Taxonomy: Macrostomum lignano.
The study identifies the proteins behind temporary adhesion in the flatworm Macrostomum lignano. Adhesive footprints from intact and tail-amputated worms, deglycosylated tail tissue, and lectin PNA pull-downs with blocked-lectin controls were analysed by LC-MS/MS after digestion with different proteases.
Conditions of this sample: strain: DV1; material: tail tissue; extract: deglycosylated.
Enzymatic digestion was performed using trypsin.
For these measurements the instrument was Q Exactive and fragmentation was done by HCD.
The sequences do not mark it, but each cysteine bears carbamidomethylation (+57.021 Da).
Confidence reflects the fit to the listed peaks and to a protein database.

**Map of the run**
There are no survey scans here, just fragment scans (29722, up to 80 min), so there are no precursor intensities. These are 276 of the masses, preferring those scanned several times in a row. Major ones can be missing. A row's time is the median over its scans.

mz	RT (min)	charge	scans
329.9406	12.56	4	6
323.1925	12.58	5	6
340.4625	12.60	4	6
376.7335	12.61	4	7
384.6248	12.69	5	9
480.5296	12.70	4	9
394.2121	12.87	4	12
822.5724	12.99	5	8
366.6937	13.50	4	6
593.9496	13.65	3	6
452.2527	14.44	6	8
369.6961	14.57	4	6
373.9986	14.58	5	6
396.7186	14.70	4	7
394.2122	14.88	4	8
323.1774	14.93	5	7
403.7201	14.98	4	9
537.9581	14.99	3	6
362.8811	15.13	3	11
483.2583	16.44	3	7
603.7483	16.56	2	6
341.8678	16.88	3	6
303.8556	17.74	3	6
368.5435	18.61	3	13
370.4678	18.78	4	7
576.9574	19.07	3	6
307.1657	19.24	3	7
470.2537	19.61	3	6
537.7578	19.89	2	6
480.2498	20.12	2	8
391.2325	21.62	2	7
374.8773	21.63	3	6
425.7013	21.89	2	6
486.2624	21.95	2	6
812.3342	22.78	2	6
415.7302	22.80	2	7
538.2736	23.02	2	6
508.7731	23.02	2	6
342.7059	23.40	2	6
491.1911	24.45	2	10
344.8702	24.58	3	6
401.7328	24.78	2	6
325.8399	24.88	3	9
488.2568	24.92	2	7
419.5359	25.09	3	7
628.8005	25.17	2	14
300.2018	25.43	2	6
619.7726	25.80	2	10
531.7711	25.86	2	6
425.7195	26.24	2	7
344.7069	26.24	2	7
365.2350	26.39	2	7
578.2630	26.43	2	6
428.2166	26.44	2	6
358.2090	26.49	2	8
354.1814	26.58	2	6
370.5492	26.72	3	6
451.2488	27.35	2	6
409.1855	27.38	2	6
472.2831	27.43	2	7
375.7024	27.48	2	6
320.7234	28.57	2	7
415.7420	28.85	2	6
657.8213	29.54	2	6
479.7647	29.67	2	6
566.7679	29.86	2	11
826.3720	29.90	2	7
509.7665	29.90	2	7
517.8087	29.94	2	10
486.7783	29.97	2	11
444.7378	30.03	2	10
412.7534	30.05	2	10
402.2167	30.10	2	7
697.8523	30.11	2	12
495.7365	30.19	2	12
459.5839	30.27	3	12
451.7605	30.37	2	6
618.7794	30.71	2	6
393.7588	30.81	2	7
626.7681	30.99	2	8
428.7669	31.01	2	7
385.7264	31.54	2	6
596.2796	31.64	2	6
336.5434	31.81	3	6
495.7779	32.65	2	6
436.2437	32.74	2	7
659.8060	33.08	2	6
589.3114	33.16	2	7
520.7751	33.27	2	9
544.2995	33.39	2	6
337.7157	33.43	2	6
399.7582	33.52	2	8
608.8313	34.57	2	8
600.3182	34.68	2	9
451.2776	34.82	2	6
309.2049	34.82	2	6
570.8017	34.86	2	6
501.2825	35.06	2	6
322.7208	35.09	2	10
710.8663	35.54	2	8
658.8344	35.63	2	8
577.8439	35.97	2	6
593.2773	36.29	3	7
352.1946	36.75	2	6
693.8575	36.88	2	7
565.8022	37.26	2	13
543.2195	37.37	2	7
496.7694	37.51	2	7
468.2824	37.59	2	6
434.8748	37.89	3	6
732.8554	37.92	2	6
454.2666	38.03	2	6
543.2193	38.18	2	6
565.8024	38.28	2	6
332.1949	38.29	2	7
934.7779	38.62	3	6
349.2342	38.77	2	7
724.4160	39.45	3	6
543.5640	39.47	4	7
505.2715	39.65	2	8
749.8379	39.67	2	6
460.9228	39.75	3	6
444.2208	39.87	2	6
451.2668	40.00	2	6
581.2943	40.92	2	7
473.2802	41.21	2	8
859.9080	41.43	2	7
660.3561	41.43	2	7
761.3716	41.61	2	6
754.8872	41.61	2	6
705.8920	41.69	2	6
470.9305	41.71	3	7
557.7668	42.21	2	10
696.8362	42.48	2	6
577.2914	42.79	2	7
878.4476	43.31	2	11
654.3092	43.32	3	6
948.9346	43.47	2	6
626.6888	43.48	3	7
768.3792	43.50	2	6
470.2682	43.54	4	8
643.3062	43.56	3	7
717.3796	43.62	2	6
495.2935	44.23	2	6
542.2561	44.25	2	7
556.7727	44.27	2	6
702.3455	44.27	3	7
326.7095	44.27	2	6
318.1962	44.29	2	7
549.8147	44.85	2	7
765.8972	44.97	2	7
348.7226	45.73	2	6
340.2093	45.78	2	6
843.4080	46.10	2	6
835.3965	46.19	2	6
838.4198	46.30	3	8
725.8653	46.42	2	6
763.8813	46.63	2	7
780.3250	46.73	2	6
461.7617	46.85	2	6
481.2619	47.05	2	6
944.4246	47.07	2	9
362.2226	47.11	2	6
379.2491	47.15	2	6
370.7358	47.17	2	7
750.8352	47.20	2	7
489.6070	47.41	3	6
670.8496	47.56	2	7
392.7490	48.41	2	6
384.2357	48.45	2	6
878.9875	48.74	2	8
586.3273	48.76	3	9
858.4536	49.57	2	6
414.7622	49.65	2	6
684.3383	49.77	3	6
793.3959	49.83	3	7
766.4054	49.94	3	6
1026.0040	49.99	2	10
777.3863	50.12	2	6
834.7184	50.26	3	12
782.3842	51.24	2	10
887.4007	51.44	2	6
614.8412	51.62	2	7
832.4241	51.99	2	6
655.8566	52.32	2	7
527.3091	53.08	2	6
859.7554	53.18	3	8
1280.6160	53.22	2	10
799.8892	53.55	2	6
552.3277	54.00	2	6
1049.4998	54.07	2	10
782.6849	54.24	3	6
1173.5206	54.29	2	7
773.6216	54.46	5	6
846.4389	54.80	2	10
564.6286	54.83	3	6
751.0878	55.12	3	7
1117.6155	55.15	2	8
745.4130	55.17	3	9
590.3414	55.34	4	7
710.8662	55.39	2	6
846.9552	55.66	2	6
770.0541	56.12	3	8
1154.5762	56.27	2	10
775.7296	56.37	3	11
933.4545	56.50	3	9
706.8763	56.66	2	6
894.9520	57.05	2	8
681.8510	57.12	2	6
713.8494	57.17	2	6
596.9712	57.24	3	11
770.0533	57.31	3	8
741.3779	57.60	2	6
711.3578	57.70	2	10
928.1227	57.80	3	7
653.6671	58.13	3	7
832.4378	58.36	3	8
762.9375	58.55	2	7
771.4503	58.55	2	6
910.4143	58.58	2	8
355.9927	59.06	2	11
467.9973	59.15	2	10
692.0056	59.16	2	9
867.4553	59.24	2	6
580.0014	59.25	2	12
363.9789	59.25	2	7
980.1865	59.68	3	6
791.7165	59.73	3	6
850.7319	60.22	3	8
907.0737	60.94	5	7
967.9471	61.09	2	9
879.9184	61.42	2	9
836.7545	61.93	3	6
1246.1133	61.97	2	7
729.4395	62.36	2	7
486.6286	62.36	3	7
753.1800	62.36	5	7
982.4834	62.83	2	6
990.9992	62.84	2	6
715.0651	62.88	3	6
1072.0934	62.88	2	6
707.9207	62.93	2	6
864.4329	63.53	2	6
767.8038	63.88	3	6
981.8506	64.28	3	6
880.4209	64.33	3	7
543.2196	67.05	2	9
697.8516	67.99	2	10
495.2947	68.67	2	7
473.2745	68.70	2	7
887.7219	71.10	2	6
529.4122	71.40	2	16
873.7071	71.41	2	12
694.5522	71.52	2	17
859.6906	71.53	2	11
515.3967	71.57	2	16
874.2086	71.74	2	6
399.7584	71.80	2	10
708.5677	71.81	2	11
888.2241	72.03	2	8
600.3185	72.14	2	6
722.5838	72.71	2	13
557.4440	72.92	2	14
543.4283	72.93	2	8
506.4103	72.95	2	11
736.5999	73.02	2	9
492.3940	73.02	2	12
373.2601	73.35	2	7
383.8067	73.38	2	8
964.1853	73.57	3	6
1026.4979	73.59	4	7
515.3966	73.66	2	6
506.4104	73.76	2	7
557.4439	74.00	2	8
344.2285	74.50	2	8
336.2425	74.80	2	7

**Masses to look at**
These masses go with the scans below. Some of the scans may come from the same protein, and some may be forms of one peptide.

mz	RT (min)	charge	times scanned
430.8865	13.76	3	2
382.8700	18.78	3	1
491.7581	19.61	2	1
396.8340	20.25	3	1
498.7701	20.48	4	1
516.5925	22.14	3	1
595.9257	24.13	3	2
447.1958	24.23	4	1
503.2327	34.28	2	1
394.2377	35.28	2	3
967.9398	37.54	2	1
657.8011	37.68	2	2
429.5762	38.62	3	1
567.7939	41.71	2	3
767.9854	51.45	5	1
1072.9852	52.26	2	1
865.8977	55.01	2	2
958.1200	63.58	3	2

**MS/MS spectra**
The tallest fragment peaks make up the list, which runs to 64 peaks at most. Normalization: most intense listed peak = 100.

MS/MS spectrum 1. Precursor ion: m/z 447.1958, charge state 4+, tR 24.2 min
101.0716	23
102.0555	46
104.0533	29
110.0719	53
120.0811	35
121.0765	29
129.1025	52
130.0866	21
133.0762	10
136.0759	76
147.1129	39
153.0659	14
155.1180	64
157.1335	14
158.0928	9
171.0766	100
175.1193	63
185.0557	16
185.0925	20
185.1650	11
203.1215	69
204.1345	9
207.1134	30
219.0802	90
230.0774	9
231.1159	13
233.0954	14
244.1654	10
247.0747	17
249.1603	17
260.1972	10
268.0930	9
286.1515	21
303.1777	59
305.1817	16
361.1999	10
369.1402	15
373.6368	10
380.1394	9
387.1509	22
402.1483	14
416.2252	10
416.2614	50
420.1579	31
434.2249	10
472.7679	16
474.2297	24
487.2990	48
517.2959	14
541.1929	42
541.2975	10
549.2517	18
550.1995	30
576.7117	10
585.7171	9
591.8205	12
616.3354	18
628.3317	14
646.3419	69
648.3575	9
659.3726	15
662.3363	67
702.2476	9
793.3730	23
Fragment ions:
immonium Q	101.0716
a1	102.0555
immonium M	104.0533
immonium H	110.0719
immonium Y	136.0759
y1-NH3	158.0928
y1	175.1193
internal GGD	230.0774
a2	233.0954
y2-NH3	286.1515
y2	303.1777
b7-H2O 2+	373.6368
b3-H2O	380.1394
internal DAEA	387.1509
b8-H2O 2+	402.1483
y3	416.2614
y8-H2O 2+	474.2297
y4	487.2990
b10-H2O 2+	541.1929
b10 2+	550.1995
b11-H2O 2+	576.7117
b11 2+	585.7171
y5	616.3354
Call: EMHGGDHGYDAEALQR (0.90)
From: Uncharacterized protein (BOX15_Mlig025708g1, A0A267GP30)

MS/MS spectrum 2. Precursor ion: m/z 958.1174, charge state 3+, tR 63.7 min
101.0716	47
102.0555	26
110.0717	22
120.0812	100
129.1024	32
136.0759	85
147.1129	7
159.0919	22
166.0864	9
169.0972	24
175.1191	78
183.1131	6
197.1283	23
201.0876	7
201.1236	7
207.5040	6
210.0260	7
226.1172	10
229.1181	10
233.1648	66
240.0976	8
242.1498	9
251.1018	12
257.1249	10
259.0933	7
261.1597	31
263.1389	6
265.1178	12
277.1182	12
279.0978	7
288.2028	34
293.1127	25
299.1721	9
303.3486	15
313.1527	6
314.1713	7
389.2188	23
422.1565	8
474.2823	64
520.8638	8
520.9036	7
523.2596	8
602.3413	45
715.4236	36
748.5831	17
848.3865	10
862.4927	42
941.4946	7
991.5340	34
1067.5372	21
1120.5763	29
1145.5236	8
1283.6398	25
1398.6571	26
Fragment ions:
immonium Q	101.0716
immonium E	102.0555
immonium F	120.0812
immonium Y	136.0759
immonium W	159.0919
y1	175.1191
internal AE	201.0876
internal LD-CO	201.1236
internal LD	229.1181
a2	233.1648
internal LQ	242.1498
internal DY-CO	251.1018
internal QQ	257.1249
internal EE	259.0933
b2	261.1597
internal YE-CO	265.1178
internal EF	277.1182
internal DY	279.0978
y2	288.2028
internal YE	293.1127
internal AEL	314.1713
b3	389.2188
internal YEE	422.1565
y3	474.2823
y4	602.3413
y5	715.4236
y6	862.4927
y7	991.5340
y8	1120.5763
y9	1283.6398
y10	1398.6571
Call: FLQQNDKDGDAELDYEEFLQWIR (0.99)
From: Uncharacterized protein (BOX15_Mlig025708g1, A0A267GP30)

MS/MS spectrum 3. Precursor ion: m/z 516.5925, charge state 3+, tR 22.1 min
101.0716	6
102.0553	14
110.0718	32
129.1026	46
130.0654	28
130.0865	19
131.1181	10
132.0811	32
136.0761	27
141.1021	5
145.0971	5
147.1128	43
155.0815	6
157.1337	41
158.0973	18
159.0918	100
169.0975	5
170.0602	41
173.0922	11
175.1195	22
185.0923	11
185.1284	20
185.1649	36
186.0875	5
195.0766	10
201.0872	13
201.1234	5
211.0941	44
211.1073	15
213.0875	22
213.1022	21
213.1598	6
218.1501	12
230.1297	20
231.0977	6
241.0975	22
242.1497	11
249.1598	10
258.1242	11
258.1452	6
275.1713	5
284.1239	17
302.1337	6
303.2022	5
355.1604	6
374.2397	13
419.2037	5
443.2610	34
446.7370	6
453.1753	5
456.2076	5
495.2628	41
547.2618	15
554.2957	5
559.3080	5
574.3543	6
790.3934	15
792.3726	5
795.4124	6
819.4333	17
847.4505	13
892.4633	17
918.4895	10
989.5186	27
Fragment ions:
immonium Q	101.0716
immonium E	102.0553
immonium H	110.0718
y1-H2O	129.1026
y1-NH3	130.0865
y3 2+	145.0971
y1	147.1128
immonium W	159.0918
y2-NH3	201.1234
y2	218.1501
a2	230.1297
b2	258.1242
internal AET-H2O	284.1239
internal AET	302.1337
internal PPSH	419.2037
y5	443.2610
y9 2+	446.7370
y10 2+	495.2628
internal PPSHQ	547.2618
y6-NH3	554.2957
y8	795.4124
y9	892.4633
y10	989.5186
Call: WAETAPPSHQPGAAK (0.99)
From: PDZ domain-containing protein (A0A1I8HZ00)

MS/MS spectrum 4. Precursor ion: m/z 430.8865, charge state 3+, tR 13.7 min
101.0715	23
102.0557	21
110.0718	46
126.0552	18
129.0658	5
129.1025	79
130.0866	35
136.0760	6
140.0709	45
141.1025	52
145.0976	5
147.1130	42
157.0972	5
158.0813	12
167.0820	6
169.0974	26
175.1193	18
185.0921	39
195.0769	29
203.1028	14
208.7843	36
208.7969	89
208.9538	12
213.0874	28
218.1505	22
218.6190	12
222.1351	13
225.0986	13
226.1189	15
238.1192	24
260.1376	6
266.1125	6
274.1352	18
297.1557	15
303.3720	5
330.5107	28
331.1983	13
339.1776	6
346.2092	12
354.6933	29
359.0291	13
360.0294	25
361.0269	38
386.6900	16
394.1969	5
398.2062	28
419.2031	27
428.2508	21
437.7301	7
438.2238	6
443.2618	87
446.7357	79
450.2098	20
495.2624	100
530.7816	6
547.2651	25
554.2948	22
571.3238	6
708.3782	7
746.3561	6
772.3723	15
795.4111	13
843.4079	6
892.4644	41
Compared with scan 3, this peptide measures about 257.12 Da lighter. Shared peaks include scan 3's y1, y2, y3 2+, y5, y8, y9, y9 2+ and y10 2+.
Fragment ions:
immonium Q	101.0715
a1	102.0557
immonium H	110.0718
internal GA	129.0658
y1-H2O	129.1025
y1-NH3	130.0866
internal AP-CO	141.1025
y3 2+	145.0976
y1	147.1130
internal PS-CO	157.0972
internal PS-H2O	167.0820
internal AP	169.0974
internal PS	185.0921
a2	203.1028
b2-H2O	213.0874
y2	218.1505
y5 2+	222.1351
internal SH	225.0986
internal QP	226.1189
internal PGAA	297.1557
y10 3+	330.5107
y4	346.2092
y7 2+	354.6933
y8 2+	398.2062
internal PPSH	419.2031
y9-H2O 2+	437.7301
y9-NH3 2+	438.2238
y5	443.2618
y9 2+	446.7357
internal PSHQ	450.2098
y10 2+	495.2624
y11 2+	530.7816
internal PPSHQ	547.2651
y6-NH3	554.2948
y6	571.3238
y7	708.3782
y8	795.4111
y9	892.4644
Call: ETAPPSHQPGAAK (0.99)
From: PDZ domain-containing protein (A0A1I8HZ00)

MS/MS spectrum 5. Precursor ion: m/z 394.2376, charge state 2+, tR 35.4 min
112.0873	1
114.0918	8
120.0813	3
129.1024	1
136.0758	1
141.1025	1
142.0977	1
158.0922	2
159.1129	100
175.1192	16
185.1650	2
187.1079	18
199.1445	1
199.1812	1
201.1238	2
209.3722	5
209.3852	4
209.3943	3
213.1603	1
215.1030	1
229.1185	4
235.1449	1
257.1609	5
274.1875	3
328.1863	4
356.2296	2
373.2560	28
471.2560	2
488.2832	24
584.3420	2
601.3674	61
Fragment ions:
immonium R-NH3	112.0873
y1-NH3	158.0922
a2	159.1129
y1	175.1192
internal VL-CO	185.1650
b2	187.1079
internal VL	213.1603
internal VD	215.1030
y2-NH3	257.1609
y2	274.1875
internal LVD	328.1863
y4-NH3	471.2560
y4	488.2832
y5-NH3	584.3420
y5	601.3674
Call: SVLVDVR (0.45); or SVLDVVR (0.40); or LSVDVVR (0.10)
From: Uncharacterized protein (BOX15_Mlig024211g1, A0A267H9S7), if the peptide is right

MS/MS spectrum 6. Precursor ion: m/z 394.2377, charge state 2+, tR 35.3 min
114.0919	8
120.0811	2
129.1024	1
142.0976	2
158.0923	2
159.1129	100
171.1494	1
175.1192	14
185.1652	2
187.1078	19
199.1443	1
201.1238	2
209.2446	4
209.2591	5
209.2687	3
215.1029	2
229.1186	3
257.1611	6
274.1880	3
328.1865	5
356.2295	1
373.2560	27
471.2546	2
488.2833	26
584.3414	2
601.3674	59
Fragment ions:
y1-NH3	158.0923
a2	159.1129
y1	175.1192
b2	187.1078
internal VD	215.1029
y2-NH3	257.1611
y2	274.1880
internal LVD	328.1865
y4-NH3	471.2546
y4	488.2833
y5-NH3	584.3414
y5	601.3674
Call: SVLVDVR (0.50); or SVLDVVR (0.40); or LSVDVVR (0.05)
From: Uncharacterized protein (BOX15_Mlig024211g1, A0A267H9S7), if the peptide is right

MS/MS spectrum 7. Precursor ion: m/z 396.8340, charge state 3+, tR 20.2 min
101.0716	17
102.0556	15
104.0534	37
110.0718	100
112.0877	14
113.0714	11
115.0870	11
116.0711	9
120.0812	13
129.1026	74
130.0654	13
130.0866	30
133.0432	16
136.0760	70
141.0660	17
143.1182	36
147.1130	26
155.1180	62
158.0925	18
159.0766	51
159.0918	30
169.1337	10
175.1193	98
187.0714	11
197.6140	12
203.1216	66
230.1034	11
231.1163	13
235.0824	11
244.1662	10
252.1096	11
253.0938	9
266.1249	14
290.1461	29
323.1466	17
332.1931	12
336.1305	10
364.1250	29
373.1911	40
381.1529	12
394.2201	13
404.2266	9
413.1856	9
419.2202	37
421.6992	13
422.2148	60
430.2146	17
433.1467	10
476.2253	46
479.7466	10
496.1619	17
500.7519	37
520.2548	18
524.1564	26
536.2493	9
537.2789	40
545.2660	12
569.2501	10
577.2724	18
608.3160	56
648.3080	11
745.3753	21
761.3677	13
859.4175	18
Fragment ions:
a1	101.0716
immonium H	110.0718
immonium R-NH3	112.0877
immonium C(cam)	133.0432
y1-NH3	158.0925
immonium W	159.0918
y1	175.1193
y3-NH3 2+	230.1034
y2	290.1461
b3-NH3	364.1250
b3	381.1529
y3	476.2253
b4-NH3	524.1564
y4	577.2724
y5	648.3080
Call: QDHCATWDR (0.95)
From: Protein sleepless (BOX15_Mlig010837g3, A0A267GYN0)

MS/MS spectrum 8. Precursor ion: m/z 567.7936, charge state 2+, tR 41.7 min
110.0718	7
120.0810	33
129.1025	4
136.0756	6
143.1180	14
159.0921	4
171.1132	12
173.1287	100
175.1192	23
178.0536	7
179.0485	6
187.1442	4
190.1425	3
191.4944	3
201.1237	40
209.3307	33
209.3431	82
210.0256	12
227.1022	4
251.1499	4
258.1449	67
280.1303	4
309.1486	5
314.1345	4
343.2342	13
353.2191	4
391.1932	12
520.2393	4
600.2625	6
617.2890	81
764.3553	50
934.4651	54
Fragment ions:
immonium F	120.0810
internal LG-CO	143.1180
internal LG	171.1132
a2	173.1287
y1	175.1192
b2	201.1237
internal PE	227.1022
b3	258.1449
y5 2+	309.1486
internal PES	314.1345
b4-H2O	353.2191
y3	391.1932
y4	520.2393
y5-NH3	600.2625
y5	617.2890
y6	764.3553
y8	934.4651
Call: SLGLFPESER (0.99)
From: Uncharacterized protein (BOX15_Mlig025708g1, A0A267GP30)

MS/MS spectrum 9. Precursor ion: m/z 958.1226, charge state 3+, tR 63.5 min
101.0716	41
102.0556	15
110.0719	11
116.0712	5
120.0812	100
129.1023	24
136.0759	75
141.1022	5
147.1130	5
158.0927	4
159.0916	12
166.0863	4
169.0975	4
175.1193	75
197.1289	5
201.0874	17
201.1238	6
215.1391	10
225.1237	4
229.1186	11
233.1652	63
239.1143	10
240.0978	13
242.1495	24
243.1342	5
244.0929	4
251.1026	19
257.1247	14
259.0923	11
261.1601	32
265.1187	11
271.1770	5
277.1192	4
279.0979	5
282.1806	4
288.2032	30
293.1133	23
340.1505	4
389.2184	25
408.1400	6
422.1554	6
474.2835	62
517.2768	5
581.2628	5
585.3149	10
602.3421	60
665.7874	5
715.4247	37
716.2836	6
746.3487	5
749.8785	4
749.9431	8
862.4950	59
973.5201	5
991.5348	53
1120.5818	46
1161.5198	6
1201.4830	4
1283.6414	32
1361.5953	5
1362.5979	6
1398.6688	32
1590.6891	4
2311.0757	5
The same precursor as scan 2 and at about the same time. Shared peaks include that scan's y3, y4, y5, y6, y7, y8, y9 and y10.
Fragment ions:
immonium Q	101.0716
immonium E	102.0556
immonium F	120.0812
immonium Y	136.0759
y1-NH3	158.0927
immonium W	159.0916
y1	175.1193
internal AE	201.0874
internal LD-CO	201.1238
internal EL-CO	215.1391
internal EL-H2O	225.1237
internal LD	229.1186
a2	233.1652
internal LQ	242.1495
internal EL	243.1342
internal GDA	244.0929
internal DY-CO	251.1026
internal QQ	257.1247
internal EE	259.0923
b2	261.1601
internal YE-CO	265.1187
y2-NH3	271.1770
internal EF	277.1192
internal DY	279.0979
y2	288.2032
internal YE	293.1133
b3	389.2184
internal DYE	408.1400
internal YEE	422.1554
y3	474.2835
b4	517.2768
b10 2+	581.2628
y4-NH3	585.3149
y4	602.3421
y5	715.4247
b6	746.3487
y6	862.4950
y7-H2O	973.5201
y7	991.5348
y8	1120.5818
b10	1161.5198
y9	1283.6414
b12	1361.5953
b12 isotope	1362.5979
y10	1398.6688
Call: FLQQNDKDGDAELDYEEFLQWIR (0.99)
From: Uncharacterized protein (BOX15_Mlig025708g1, A0A267GP30)

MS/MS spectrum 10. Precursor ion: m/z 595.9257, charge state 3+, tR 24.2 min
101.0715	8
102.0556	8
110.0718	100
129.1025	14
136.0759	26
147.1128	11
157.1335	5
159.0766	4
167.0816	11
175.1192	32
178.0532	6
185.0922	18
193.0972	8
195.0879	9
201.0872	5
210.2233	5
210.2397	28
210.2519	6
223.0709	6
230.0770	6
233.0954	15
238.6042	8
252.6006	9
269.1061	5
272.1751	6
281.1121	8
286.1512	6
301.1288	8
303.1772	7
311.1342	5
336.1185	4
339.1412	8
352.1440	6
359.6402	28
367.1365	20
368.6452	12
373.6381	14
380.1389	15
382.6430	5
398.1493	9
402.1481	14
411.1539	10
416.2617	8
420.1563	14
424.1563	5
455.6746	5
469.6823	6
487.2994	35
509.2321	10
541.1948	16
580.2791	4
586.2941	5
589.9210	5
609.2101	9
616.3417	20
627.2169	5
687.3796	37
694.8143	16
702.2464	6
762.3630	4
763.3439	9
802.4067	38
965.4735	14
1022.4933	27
The same neutral mass as scan 1, at another charge and at about the same time. Shared peaks include that scan's y1, y2, y3, y4 and y5.
Fragment ions:
immonium Q	101.0715
a1	102.0556
immonium H	110.0718
immonium Y	136.0759
y1	175.1192
internal HG	195.0879
internal AE	201.0872
internal GGD	230.0770
a2	233.0954
internal MH	269.1061
y2-NH3	286.1512
y2	303.1772
internal GYD	336.1185
internal HGGD	367.1365
b7-H2O 2+	373.6381
b3-H2O	380.1389
b7 2+	382.6430
b3	398.1493
b8-H2O 2+	402.1481
b8 2+	411.1539
y3	416.2617
y4	487.2994
y14 3+	509.2321
b10-H2O 2+	541.1948
y10 2+	580.2791
parent-H2O 3+	589.9210
b6-H2O	609.2101
y5	616.3417
b6	627.2169
y6	687.3796
y13 2+	694.8143
y14 2+	763.3439
y7	802.4067
y8	965.4735
y9	1022.4933
Call: EMHGGDHGYDAEALQR (0.99)
From: Uncharacterized protein (BOX15_Mlig025708g1, A0A267GP30)

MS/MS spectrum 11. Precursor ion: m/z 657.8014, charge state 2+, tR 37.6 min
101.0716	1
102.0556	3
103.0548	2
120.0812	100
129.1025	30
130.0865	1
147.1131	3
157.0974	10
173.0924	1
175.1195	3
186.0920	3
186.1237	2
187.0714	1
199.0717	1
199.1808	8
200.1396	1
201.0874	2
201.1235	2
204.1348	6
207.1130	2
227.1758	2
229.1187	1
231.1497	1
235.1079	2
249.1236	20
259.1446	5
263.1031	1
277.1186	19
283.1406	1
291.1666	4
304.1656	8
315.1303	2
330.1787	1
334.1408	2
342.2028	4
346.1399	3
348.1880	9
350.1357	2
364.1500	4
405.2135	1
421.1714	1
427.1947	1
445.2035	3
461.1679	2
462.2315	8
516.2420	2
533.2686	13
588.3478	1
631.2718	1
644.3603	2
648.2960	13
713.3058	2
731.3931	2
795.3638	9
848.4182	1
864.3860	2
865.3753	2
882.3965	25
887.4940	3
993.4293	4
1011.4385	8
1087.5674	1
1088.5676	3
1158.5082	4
Fragment ions:
immonium E	102.0556
immonium F	120.0812
a2	129.1025
y1-NH3	130.0865
y1	147.1131
b2	157.0974
y2-H2O	186.1237
internal DA	187.0714
y2	204.1348
internal SF-CO	207.1130
internal SF	235.1079
internal FE-CO	249.1236
internal FD	263.1031
internal FE	277.1186
y3	291.1666
b3	304.1656
y4-H2O	330.1787
internal FDA	334.1408
internal FES-H2O	346.1399
y4	348.1880
internal SFD	350.1357
internal FES	364.1500
internal SFDA	421.1714
y5-NH3	445.2035
y5	462.2315
y6-NH3	516.2420
y6	533.2686
y7-NH3	631.2718
y7	648.2960
y8	795.3638
y9-H2O	864.3860
y9-NH3	865.3753
y9	882.3965
y10-H2O	993.4293
y10	1011.4385
y11	1158.5082
Call: GVFESFDANGSGK (0.99)
From: Uncharacterized protein (BOX15_Mlig025708g1, A0A267GP30)
Further peaks fit a co-eluting peptide: LIDLQSPAETVK (2+), giving b2 227.1758, b3 342.2028, y6 644.3603, y7 731.3931, y10 1087.5674

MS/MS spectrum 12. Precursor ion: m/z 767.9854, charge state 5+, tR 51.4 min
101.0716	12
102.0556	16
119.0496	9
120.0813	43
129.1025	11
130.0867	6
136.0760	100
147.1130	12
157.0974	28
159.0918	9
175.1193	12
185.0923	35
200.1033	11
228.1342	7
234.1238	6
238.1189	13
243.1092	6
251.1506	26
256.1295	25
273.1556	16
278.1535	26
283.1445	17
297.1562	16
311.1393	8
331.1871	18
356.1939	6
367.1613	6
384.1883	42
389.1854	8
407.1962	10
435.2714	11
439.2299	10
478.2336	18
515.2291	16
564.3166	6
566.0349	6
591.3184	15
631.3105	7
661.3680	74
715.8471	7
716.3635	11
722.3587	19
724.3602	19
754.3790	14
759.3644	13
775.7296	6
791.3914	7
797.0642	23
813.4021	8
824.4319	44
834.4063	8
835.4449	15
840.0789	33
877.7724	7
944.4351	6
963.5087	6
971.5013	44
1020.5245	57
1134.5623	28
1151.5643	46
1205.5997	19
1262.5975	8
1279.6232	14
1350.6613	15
Fragment ions:
immonium Q	101.0716
immonium E	102.0556
immonium F	120.0813
internal GV-CO	129.1025
immonium Y	136.0760
internal GV	157.0974
y1	175.1193
internal AQ	200.1033
internal NQ	243.1092
b2	251.1506
internal YF-CO	283.1445
internal YF	311.1393
y5 2+	331.1871
y3	435.2714
y4	564.3166
y5	661.3680
y11-NH3 2+	715.8471
b19 3+	716.3635
y11 2+	724.3602
b20 3+	754.3790
b21 3+	797.0642
y6	824.4319
b22 3+	840.0789
b23 3+	877.7724
y7	971.5013
y8	1134.5623
y9	1205.5997
Call: LHSM[+15.9949]KEGIHAQQKEPM[+15.9949]IGVNQELAYFYPELFR (0.85)
From: Alpha-S1-casein (CSN1S1, P02662, Bos taurus), a common contaminant
Further peaks fit a co-eluting peptide: SPAQMGQLMLAEMK (2+), giving y1 147.1130, b2 185.0923, b3 256.1295, y2 278.1535, b4 384.1883, y3 407.1962, y4 478.2336, b5 515.2291, y5 591.3184, y6 722.3587, y7 835.4449, b9 944.4351, y9 1020.5245, y10 1151.5643, y11 1279.6232, y12 1350.6613

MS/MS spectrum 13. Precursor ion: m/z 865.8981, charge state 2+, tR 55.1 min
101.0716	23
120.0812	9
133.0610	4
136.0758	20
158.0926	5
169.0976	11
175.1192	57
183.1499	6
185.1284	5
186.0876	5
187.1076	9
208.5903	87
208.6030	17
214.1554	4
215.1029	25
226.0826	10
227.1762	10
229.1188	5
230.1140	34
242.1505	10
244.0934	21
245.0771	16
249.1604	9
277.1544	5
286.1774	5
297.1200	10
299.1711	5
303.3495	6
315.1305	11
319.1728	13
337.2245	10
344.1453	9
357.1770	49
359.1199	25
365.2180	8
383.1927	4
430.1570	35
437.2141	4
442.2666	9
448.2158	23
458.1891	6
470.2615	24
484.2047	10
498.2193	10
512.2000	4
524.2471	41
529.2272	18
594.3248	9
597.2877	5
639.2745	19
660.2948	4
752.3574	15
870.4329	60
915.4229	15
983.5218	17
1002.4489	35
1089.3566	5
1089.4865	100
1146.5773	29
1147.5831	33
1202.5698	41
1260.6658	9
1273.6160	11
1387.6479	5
Fragment ions:
immonium F	120.0812
immonium Y	136.0758
y1-NH3	158.0926
y1	175.1192
a2	187.1076
b2	215.1029
internal ENA-H2O	297.1200
internal NAL	299.1711
internal ENA	315.1305
b3	344.1453
internal DEN	359.1199
internal DENA	430.1570
y3	437.2141
b4	458.1891
b5-NH3	512.2000
y4	524.2471
b5	529.2272
y5	639.2745
y6	752.3574
y7	915.4229
y8	1002.4489
y9	1089.4865
y10	1202.5698
y11	1273.6160
y12	1387.6479
Call: VDENALSSYIDSFDR (0.99)
From: Uncharacterized protein (BOX15_Mlig025708g1, A0A267GP30)
Further peaks fit a co-eluting peptide: LDQLIYIPLPDEGSR (2+), giving b2 229.1188, y3 319.1728, b3 357.1770, y4 448.2158, b4 470.2615, y6 660.2948, y8 870.4329, y9 983.5218, y10 1146.5773

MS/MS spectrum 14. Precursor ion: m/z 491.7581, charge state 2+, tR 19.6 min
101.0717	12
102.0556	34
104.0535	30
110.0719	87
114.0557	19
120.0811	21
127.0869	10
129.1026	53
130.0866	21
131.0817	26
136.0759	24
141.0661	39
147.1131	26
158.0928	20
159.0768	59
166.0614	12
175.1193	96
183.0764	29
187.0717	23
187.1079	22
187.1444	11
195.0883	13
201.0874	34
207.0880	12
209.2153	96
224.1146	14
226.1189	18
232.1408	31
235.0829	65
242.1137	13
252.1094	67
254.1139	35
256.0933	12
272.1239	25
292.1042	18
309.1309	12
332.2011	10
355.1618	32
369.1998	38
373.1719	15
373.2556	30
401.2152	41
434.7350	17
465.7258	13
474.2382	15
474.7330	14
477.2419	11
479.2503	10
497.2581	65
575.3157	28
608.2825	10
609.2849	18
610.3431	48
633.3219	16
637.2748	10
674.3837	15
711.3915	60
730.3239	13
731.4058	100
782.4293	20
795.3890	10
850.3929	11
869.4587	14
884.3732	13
Fragment ions:
immonium Q	101.0717
immonium H	110.0719
b1	114.0557
y1-NH3	158.0928
y1	175.1193
b2-H2O	183.0764
b2	201.0874
y2	232.1408
b3-H2O	254.1139
b3	272.1239
b4-H2O	355.1618
y3	369.1998
b4	373.1719
y4-H2O	479.2503
y4	497.2581
y5	610.3431
y6	711.3915
y7	782.4293
y8	869.4587
Call: [+42.0106]-ASATIQHGR (0.99)
From: Trichohyalin-plectin-homology domain-containing protein (BOX15_Mlig017876g1, A0A267FZU5)

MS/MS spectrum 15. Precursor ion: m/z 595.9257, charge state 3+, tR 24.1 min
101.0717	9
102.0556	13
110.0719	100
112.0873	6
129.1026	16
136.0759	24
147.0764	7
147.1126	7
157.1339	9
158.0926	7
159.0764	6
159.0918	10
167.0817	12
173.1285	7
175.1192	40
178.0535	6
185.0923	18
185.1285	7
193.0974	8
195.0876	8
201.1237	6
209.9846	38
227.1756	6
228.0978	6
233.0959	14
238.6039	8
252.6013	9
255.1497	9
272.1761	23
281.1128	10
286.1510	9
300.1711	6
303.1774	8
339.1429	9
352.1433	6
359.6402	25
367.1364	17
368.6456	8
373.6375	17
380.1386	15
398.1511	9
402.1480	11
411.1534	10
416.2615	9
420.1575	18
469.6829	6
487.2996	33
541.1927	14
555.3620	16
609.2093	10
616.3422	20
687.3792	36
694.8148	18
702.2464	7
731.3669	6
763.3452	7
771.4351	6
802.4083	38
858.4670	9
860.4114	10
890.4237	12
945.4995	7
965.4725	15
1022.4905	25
The same precursor as scan 10 and at about the same time. Shared peaks include that scan's y4, y5, y6, y7, y8, y9, y13 2+ and y14 2+.
Fragment ions:
immonium Q	101.0717
a1	102.0556
immonium H	110.0719
immonium R-NH3	112.0873
immonium Y	136.0759
internal AL-CO	157.1339
y1-NH3	158.0926
y1	175.1192
internal AL	185.1285
internal HG	195.0876
a2	233.0959
y2-NH3	286.1510
y2	303.1774
internal HGGD	367.1364
b7-H2O 2+	373.6375
b3-H2O	380.1386
b3	398.1511
b8-H2O 2+	402.1480
b8 2+	411.1534
y3	416.2615
y4	487.2996
b10-H2O 2+	541.1927
b6-H2O	609.2093
y5	616.3422
y6	687.3792
y13 2+	694.8148
y14 2+	763.3452
y7	802.4083
y8	965.4725
y9	1022.4905
Call: EMHGGDHGYDAEALQR (0.99)
From: Uncharacterized protein (BOX15_Mlig025708g1, A0A267GP30)

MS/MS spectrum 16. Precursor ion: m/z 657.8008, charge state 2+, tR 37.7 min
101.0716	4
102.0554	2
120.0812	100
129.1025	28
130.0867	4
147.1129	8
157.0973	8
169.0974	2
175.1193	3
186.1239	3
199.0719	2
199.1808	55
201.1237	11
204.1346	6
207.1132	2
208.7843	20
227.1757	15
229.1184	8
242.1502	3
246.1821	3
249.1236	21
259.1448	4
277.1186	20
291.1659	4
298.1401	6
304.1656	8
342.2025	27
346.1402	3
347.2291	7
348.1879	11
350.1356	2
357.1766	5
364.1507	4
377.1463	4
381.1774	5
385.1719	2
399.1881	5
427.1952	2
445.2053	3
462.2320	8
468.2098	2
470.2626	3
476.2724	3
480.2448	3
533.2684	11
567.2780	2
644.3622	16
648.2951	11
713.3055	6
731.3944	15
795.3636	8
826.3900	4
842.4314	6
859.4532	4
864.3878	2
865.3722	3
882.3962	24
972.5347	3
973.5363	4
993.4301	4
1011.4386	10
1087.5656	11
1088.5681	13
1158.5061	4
The same precursor as scan 11 and at about the same time. The peaks in common include that scan's y4, y5, y6, y7, y8, y9, y10 and y11.
Fragment ions:
immonium E	102.0554
immonium F	120.0812
a2	129.1025
y1-NH3	130.0867
y1	147.1129
b2	157.0973
y2-H2O	186.1239
y2	204.1346
internal FE-CO	249.1236
internal FE	277.1186
y3	291.1659
b3	304.1656
internal FES-H2O	346.1402
y4	348.1879
internal SFD	350.1356
internal FES	364.1507
y5-NH3	445.2053
y5	462.2320
y6	533.2684
y7	648.2951
y8	795.3636
y9-H2O	864.3878
y9-NH3	865.3722
y9	882.3962
y10-H2O	993.4301
y10	1011.4386
y11	1158.5061
Call: GVFESFDANGSGK (0.99)
From: Uncharacterized protein (BOX15_Mlig025708g1, A0A267GP30)
Further peaks fit a co-eluting peptide: LIDLQSPAETVK (2+), giving b2 227.1757, y2 246.1821, b3 342.2025, y3 347.2291, y4 476.2724, y6 644.3622, y7 731.3944, y8 859.4532, y9 972.5347, y10 1087.5656

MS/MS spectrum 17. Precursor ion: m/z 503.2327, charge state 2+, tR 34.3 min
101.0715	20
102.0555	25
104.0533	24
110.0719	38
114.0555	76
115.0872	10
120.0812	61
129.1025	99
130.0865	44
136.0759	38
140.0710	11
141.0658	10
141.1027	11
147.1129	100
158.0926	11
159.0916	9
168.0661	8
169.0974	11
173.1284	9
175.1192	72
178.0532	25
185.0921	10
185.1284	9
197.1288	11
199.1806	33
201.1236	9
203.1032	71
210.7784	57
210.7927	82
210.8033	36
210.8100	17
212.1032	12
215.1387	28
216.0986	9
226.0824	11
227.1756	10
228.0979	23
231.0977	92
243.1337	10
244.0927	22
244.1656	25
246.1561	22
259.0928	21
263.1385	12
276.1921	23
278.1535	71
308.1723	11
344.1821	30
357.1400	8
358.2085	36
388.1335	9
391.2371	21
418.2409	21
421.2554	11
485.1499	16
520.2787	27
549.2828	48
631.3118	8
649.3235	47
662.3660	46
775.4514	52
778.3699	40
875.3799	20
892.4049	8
Fragment ions:
immonium E	102.0555
immonium M	104.0533
b1	114.0555
y1-H2O	129.1025
y1-NH3	130.0865
y1	147.1129
b2	228.0979
y2	278.1535
b3	357.1400
internal EEE	388.1335
y3	391.2371
y4	520.2787
y5-H2O	631.3118
y5	649.3235
y6	778.3699
y7-NH3	875.3799
y7	892.4049
Call: [+42.0106]-ANEEELMK (0.99)
From: Uncharacterized protein (BOX15_Mlig025708g1, A0A267GP30)

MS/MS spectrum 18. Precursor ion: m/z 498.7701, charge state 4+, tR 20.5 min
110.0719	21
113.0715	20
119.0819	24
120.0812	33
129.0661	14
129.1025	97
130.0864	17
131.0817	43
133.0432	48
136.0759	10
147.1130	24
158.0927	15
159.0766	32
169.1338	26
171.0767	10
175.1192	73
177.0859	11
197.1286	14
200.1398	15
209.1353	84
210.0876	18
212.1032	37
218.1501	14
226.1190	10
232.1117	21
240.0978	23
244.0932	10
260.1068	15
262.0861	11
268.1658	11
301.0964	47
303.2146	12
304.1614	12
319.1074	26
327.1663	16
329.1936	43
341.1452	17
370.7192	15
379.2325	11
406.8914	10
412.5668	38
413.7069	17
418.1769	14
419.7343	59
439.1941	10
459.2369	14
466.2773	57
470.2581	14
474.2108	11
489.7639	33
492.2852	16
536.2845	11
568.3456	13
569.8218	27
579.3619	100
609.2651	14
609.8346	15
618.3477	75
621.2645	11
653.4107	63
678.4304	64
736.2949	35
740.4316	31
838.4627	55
Fragment ions: -
Call: none found

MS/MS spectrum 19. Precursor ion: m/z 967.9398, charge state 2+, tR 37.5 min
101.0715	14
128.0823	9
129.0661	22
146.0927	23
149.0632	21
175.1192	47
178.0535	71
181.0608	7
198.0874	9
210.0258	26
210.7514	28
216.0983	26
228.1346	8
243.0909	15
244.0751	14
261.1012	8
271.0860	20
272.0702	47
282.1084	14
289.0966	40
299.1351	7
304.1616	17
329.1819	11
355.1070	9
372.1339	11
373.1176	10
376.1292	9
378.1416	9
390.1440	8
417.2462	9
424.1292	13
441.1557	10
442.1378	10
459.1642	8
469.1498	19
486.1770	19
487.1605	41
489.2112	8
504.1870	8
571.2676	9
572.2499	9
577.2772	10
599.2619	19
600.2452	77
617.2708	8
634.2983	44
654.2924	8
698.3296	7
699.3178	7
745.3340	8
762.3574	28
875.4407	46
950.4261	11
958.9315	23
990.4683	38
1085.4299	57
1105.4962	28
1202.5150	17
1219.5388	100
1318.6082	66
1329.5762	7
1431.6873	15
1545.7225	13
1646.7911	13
Fragment ions:
a1	101.0715
y1	175.1192
internal TN-H2O	198.0874
internal TN	216.0983
internal NL	228.1346
a2	261.1012
b2-H2O	271.0860
b2-NH3	272.0702
b2	289.0966
y2	304.1616
internal TNL	329.1819
b3-H2O	372.1339
b3-NH3	373.1176
internal CTN	376.1292
b3	390.1440
y3	417.2462
b4-H2O	486.1770
b4-NH3	487.1605
internal CTNL	489.2112
b4	504.1870
y4	577.2772
b5-H2O	599.2619
b5-NH3	600.2452
b5	617.2708
y5	634.2983
b6-H2O	698.3296
b6-NH3	699.3178
y6-NH3	745.3340
y6	762.3574
y7	875.4407
parent-H2O 2+	958.9315
y8	990.4683
y9	1105.4962
y10-NH3	1202.5150
y10	1219.5388
y11	1318.6082
y12	1431.6873
y13	1545.7225
y14	1646.7911
Call: QCTNLVNDDIQGCIER (0.99)
From: Protein sleepless (BOX15_Mlig010837g3, A0A267GYN0)

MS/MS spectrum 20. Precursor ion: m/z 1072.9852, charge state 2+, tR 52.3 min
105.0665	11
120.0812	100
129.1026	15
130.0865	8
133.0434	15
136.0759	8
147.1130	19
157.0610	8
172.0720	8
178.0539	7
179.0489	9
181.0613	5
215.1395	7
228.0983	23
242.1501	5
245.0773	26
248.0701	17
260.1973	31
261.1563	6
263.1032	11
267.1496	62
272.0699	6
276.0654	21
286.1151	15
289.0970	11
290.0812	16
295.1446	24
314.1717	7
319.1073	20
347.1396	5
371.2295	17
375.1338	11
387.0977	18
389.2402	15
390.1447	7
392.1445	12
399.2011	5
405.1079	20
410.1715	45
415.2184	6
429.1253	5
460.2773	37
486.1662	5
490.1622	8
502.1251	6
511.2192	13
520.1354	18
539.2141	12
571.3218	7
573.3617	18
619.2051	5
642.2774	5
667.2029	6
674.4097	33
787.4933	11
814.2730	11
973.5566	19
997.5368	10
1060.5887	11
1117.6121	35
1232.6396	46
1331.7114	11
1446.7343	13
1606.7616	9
Fragment ions:
immonium F	120.0812
y1-H2O	129.1026
y1-NH3	130.0865
immonium C(cam)	133.0434
y1	147.1130
internal IT	215.1395
internal DE	245.0773
internal CD-CO	248.0701
y2	260.1973
internal FD	263.1032
a2	267.1496
internal EC-H2O	272.0699
internal CD	276.0654
internal EC	290.0812
b2	295.1446
internal LAE	314.1717
y3-H2O	371.2295
internal CDV	375.1338
internal DEC-H2O	387.0977
y3	389.2402
internal FDE	392.1445
internal DEC	405.1079
b3	410.1715
internal TLAE	415.2184
y4	460.2773
internal CDVD	490.1622
a4	511.2192
internal DECD	520.1354
b4	539.2141
y5	573.3617
y6	674.4097
y7	787.4933
b6	814.2730
y9	973.5566
y10	1060.5887
y11	1117.6121
y12	1232.6396
y13	1331.7114
y14	1446.7343
y15	1606.7616
Call: FFDECDVDGSGEITLAELK (0.99)
From: Uncharacterized protein (BOX15_Mlig025708g1, A0A267GP30)

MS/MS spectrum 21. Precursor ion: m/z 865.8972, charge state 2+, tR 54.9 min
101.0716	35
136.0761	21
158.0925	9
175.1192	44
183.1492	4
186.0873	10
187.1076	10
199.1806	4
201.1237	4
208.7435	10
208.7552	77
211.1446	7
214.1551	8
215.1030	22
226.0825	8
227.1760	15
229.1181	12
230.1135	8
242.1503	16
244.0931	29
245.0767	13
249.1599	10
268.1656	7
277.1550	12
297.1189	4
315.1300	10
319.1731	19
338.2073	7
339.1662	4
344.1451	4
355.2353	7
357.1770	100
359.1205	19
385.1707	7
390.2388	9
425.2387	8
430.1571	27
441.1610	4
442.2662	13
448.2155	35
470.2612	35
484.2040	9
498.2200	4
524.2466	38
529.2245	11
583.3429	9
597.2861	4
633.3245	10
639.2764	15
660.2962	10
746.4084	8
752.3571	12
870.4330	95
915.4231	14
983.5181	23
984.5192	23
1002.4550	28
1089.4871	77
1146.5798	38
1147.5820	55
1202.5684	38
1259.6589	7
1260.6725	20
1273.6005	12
Same precursor as scan 13 and at about the same time. Recurring here: scan 13's y4, y5, y6, y7, y8, y9, y10 and y11.
Fragment ions:
immonium Y	136.0761
y1-NH3	158.0925
y1	175.1192
a2	187.1076
b2	215.1030
internal ENA-H2O	297.1189
internal ENA	315.1300
b3	344.1451
internal DEN	359.1205
internal DENA	430.1571
b4-NH3	441.1610
y4	524.2466
b5	529.2245
y5	639.2764
y6	752.3571
y7	915.4231
y8	1002.4550
y9	1089.4871
y10	1202.5684
y11	1273.6005
Call: VDENALSSYIDSFDR (0.99)
From: Uncharacterized protein (BOX15_Mlig025708g1, A0A267GP30)
Further peaks fit a co-eluting peptide: LDQLIYIPLPDEGSR (2+), giving b2 229.1181, y3 319.1731, b3 357.1770, y4 448.2155, b4 470.2612, b5 583.3429, y6 660.2962, b6 746.4084, y8 870.4330, y9 983.5181, y10 1146.5798, y11 1259.6589

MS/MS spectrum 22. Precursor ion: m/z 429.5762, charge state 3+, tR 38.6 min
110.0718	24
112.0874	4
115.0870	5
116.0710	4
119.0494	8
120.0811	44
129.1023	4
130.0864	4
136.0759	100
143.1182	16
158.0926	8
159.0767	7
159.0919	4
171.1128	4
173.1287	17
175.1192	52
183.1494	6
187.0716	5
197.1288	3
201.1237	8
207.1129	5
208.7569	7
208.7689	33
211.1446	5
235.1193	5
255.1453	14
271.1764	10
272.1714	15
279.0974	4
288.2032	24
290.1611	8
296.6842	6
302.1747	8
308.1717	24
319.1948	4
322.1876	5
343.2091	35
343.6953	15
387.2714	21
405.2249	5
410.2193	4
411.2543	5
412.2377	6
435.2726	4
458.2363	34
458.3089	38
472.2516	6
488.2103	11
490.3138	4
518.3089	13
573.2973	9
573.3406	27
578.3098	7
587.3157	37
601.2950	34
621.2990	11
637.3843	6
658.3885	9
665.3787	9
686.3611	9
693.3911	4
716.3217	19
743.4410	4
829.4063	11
Fragment ions:
immonium R-NH3	112.0874
y1-NH3	158.0926
a2	173.1287
y1	175.1192
b2	201.1237
y2-NH3	271.1764
y2	288.2032
y3	387.2714
y4	458.3089
b4	472.2516
internal SRDE	488.2103
a5	573.2973
y5	573.3406
y10-H2O 2+	578.3098
y10 2+	587.3157
b5	601.2950
b7	829.4063
Call: ISRDELDAVLR (0.99)
From: Uncharacterized protein (BOX15_Mlig025708g1, A0A267GP30)
Further peaks fit a co-eluting peptide: GLHPLFYDAPR (3+), giving b2 171.1128, y2 272.1714, b3 308.1717, y3 343.2091, b4 405.2249, y4 458.2363, b5 518.3089, y5 621.2990, b6 665.3787

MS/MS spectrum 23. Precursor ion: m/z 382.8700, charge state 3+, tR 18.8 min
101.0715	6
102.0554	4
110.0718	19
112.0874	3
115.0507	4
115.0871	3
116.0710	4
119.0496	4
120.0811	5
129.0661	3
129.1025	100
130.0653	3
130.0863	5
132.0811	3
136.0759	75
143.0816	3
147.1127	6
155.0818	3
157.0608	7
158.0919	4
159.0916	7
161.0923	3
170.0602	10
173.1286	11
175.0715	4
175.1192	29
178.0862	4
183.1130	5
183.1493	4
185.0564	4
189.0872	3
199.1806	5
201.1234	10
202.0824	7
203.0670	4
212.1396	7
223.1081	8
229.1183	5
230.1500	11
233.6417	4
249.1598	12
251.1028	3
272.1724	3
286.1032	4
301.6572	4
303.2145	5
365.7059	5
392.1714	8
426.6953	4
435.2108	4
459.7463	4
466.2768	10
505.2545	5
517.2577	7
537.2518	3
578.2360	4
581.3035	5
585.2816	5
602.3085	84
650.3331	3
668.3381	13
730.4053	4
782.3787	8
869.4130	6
Fragment ions:
immonium R-NH3	112.0874
y1-NH3	158.0919
y1	175.1192
a2	201.1234
b2	229.1183
y5 2+	301.6572
y6 2+	365.7059
y3	392.1714
y8 2+	459.7463
y4	505.2545
y9 2+	517.2577
y5-NH3	585.2816
y5	602.3085
y6	730.4053
Call: IDSTKPIGCR (0.99)
From: Protein sleepless (BOX15_Mlig010837g3, A0A267GYN0)

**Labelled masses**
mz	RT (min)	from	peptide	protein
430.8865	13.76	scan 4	ETAPPSHQPGAAK	PDZ domain-containing protein (A0A1I8HZ00)
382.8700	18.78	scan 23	IDSTKPIGCR	Protein sleepless (A0A267GYN0)
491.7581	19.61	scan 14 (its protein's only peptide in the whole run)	[+42.0106]-ASATIQHGR	Trichohyalin-plectin-homology domain-containing protein (A0A267FZU5) (rests on one peptide)
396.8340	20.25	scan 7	QDHCATWDR	Protein sleepless (A0A267GYN0)
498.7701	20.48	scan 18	not assigned	-
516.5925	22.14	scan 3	WAETAPPSHQPGAAK	PDZ domain-containing protein (A0A1I8HZ00)
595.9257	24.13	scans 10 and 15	EMHGGDHGYDAEALQR	Uncharacterized protein (A0A267GP30)
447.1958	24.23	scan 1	EMHGGDHGYDAEALQR	Uncharacterized protein (A0A267GP30)
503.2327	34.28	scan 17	[+42.0106]-ANEEELMK	Uncharacterized protein (A0A267GP30)
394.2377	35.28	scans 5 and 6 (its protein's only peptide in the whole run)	SVLVDVR (only a guess)	Uncharacterized protein (A0A267H9S7), if the peptide is right (rests on one peptide)
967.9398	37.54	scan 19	QCTNLVNDDIQGCIER	Protein sleepless (A0A267GYN0)
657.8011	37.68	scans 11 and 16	GVFESFDANGSGK	Uncharacterized protein (A0A267GP30)
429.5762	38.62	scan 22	ISRDELDAVLR	Uncharacterized protein (A0A267GP30)
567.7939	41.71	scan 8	SLGLFPESER	Uncharacterized protein (A0A267GP30)
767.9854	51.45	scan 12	LHSM[+15.9949]KEGIHAQQKEPM[+15.9949]IGVNQELAYFYPELFR	CSN1S1 of Bos taurus, a contaminant
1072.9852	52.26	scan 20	FFDECDVDGSGEITLAELK	Uncharacterized protein (A0A267GP30)
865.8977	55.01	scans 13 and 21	VDENALSSYIDSFDR	Uncharacterized protein (A0A267GP30)
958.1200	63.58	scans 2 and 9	FLQQNDKDGDAELDYEEFLQWIR	Uncharacterized protein (A0A267GP30)

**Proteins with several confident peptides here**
- Scans 1, 2, 8, 9, 10, 11, 13, 15, 16, 17, 20, 21 and 22: 8 peptides of Uncharacterized protein (BOX15_Mlig025708g1, A0A267GP30). These scans cover residues 2-28, 36-50, 64-73 and 80-142 of its 144 residues.
- Scans 3 and 4: 2 peptides of PDZ domain-containing protein (A0A1I8HZ00). These scans cover residues 81-95 of its 579 residues.
- Scans 7, 19 and 23: 3 peptides of Protein sleepless (BOX15_Mlig010837g3, A0A267GYN0). These scans cover residues 53-61, 74-83 and 98-113 of its 163 residues.